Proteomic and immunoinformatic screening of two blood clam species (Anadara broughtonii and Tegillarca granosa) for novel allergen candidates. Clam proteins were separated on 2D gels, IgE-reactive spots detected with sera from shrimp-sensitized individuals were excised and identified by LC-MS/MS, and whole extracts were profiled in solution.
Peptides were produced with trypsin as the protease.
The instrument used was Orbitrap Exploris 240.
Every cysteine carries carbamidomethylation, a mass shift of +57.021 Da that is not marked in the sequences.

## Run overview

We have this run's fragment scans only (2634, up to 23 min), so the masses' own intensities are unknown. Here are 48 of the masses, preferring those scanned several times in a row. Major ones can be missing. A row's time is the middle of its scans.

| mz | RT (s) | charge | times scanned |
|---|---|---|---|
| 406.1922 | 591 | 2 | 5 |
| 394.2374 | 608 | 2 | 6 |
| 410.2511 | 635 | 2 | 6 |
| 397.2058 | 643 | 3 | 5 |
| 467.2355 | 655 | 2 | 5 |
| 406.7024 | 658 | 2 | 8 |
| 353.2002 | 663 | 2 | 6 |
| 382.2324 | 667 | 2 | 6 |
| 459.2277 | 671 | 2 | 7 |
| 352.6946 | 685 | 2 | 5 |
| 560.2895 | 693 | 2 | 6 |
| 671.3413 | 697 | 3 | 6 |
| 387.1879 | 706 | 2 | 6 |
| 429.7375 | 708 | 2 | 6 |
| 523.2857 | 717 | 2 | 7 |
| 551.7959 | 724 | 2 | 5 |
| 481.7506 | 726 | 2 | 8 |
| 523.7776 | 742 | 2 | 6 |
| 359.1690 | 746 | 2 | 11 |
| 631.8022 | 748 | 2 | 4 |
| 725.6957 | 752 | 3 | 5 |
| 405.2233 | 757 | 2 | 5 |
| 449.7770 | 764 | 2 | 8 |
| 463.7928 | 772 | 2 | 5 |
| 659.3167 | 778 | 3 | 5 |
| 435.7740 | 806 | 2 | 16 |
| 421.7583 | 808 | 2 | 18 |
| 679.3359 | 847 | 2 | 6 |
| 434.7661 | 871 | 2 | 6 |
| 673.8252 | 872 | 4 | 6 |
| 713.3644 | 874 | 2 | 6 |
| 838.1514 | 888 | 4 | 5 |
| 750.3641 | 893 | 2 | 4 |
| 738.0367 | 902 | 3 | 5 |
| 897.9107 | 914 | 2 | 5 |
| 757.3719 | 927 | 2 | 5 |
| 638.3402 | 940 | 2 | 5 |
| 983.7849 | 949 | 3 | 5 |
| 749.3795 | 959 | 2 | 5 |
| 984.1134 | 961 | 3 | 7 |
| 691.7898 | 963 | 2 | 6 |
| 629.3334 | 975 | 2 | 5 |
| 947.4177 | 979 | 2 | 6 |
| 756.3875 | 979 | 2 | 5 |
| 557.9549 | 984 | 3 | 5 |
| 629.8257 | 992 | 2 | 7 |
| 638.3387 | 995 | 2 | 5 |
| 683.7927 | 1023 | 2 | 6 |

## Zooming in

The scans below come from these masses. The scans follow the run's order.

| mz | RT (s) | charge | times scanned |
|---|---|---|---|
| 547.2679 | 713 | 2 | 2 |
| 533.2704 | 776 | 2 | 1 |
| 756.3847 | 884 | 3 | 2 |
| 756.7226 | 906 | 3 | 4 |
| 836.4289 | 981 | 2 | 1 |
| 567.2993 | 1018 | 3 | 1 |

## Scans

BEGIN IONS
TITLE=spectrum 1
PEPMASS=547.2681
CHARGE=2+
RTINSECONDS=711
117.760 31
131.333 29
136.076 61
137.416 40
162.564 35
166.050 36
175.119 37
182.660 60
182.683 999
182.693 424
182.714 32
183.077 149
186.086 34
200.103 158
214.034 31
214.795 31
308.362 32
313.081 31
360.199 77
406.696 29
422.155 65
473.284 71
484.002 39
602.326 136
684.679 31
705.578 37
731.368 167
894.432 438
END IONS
Candidates, best first: none found

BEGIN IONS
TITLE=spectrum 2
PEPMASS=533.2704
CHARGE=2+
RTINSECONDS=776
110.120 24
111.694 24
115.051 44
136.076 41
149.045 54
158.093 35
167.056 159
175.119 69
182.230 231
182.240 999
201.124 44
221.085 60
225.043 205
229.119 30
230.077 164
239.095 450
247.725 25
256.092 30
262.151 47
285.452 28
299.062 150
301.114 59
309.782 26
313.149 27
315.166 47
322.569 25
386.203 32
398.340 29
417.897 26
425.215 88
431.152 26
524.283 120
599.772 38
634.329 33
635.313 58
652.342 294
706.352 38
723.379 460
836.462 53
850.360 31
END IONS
Candidates, best first:
  EVNAQVYSR (prob. 0.99)
Assignments: {"imm(Y)": 136.08, "y1-NH3": 158.09, "y1": 175.12, "a2": 201.12, "b2": 229.12, "y2": 262.15, "a3": 315.17, "y3": 425.22, "y4": 524.28, "y5-H2O": 634.33, "y5-NH3": 635.31, "y5": 652.34, "y6-NH3": 706.35, "y6": 723.38}

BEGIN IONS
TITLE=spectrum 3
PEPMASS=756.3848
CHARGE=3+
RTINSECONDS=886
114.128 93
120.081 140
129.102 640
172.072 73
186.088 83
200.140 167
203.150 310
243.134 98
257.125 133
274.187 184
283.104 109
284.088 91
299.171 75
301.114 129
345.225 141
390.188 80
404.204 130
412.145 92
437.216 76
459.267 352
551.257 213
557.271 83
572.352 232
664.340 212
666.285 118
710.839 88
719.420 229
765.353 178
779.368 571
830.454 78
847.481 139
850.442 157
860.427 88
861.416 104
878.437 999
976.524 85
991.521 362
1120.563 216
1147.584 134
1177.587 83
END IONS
Candidates, best first:
  QQVQADSKGTVSFGDFVQVAR (prob. 0.30)
Assignments: {"imm(F)": 120.08, "b2": 257.13, "y3": 345.23, "y5": 572.35, "y6": 719.42}

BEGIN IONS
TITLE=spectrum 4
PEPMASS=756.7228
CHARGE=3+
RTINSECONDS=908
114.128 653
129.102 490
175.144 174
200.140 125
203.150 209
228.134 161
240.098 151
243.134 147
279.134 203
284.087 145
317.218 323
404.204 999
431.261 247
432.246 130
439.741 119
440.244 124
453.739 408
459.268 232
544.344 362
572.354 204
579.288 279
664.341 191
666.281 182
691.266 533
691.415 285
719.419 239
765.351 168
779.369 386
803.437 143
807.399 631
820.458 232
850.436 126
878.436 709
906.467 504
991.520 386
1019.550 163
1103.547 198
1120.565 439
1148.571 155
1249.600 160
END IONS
Candidates, best first:
  MSHHTIVGPNTRMSHHKIGK (prob. 0.30)
Assignments: {"y1-H2O": 129.10, "y3": 317.22, "b11-H2O²⁺": 579.29, "y6": 719.42}

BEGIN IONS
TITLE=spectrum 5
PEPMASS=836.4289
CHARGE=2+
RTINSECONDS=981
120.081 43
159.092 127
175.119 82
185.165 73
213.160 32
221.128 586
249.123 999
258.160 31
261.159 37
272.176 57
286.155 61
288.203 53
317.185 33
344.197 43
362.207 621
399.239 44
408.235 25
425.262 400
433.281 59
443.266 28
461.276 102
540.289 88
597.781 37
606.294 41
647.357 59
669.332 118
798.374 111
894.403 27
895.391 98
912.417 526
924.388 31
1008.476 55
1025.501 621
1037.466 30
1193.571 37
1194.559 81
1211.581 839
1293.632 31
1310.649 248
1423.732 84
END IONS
Candidates, best first:
  TFLVWINEEDHLR (prob. 0.99)
Assignments: {"imm(F)": 120.08, "imm(W)": 159.09, "y1": 175.12, "internal LV-CO": 185.17, "internal LV": 213.16, "a2": 221.13, "b2": 249.12, "internal VW-CO": 258.16, "internal FL": 261.16, "internal VW": 286.16, "y2": 288.20, "b3-H2O": 344.20, "b3": 362.21, "internal LVW": 399.24, "y3-NH3": 408.24, "y3": 425.26, "a4": 433.28, "b4-H2O": 443.27, "b4": 461.28, "y4": 540.29, "y9-NH3²⁺": 597.78, "y9²⁺": 606.29, "b5": 647.36, "y5": 669.33, "y6": 798.37, "y7-H2O": 894.40, "y7-NH3": 895.39, "y7": 912.42, "y8-NH3": 1008.48, "y8": 1025.50, "y9-H2O": 1193.57, "y9-NH3": 1194.56, "y9": 1211.58, "y10-NH3": 1293.63, "y10": 1310.65, "y11": 1423.73}

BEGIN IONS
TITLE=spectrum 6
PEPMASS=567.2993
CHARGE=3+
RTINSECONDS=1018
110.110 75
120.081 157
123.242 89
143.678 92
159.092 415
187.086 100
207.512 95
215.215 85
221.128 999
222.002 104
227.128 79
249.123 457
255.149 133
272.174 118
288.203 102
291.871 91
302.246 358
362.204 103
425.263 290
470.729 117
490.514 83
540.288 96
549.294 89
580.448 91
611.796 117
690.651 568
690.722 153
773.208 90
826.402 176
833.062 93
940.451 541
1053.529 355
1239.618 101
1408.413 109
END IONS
Relative to scan 5, the neutral mass is about 28.03 Da heavier. Shared peaks include that scan's b2, b3, y2, y3 and y4. Shifted by that mass: scan 5's y6 to 826.40, y7 to 940.45, y8 to 1053.53, y9 to 1239.62.
Candidates, best first:
  TFLVWINE(+14.02)E(+14.02)DHLR (prob. 0.85)
Assignments: {"imm(F)": 120.08, "imm(W)": 159.09, "a2": 221.13, "b2": 249.12, "y2": 288.20, "b3": 362.20, "y3": 425.26, "y7²⁺": 470.73, "y4": 540.29, "y9-NH3²⁺": 611.80, "y6": 826.40, "y7": 940.45, "y8": 1053.53, "y9": 1239.62}

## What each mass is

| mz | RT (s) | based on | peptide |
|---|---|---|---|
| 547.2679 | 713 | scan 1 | not assigned |
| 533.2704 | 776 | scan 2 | EVNAQVYSR |
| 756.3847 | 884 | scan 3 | QQVQADSKGTVSFGDFVQVAR (only a guess) |
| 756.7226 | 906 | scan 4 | MSHHTIVGPNTRMSHHKIGK (only a guess) |
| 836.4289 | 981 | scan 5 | TFLVWINEEDHLR |
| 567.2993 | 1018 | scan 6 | TFLVWINE(+14.02)E(+14.02)DHLR |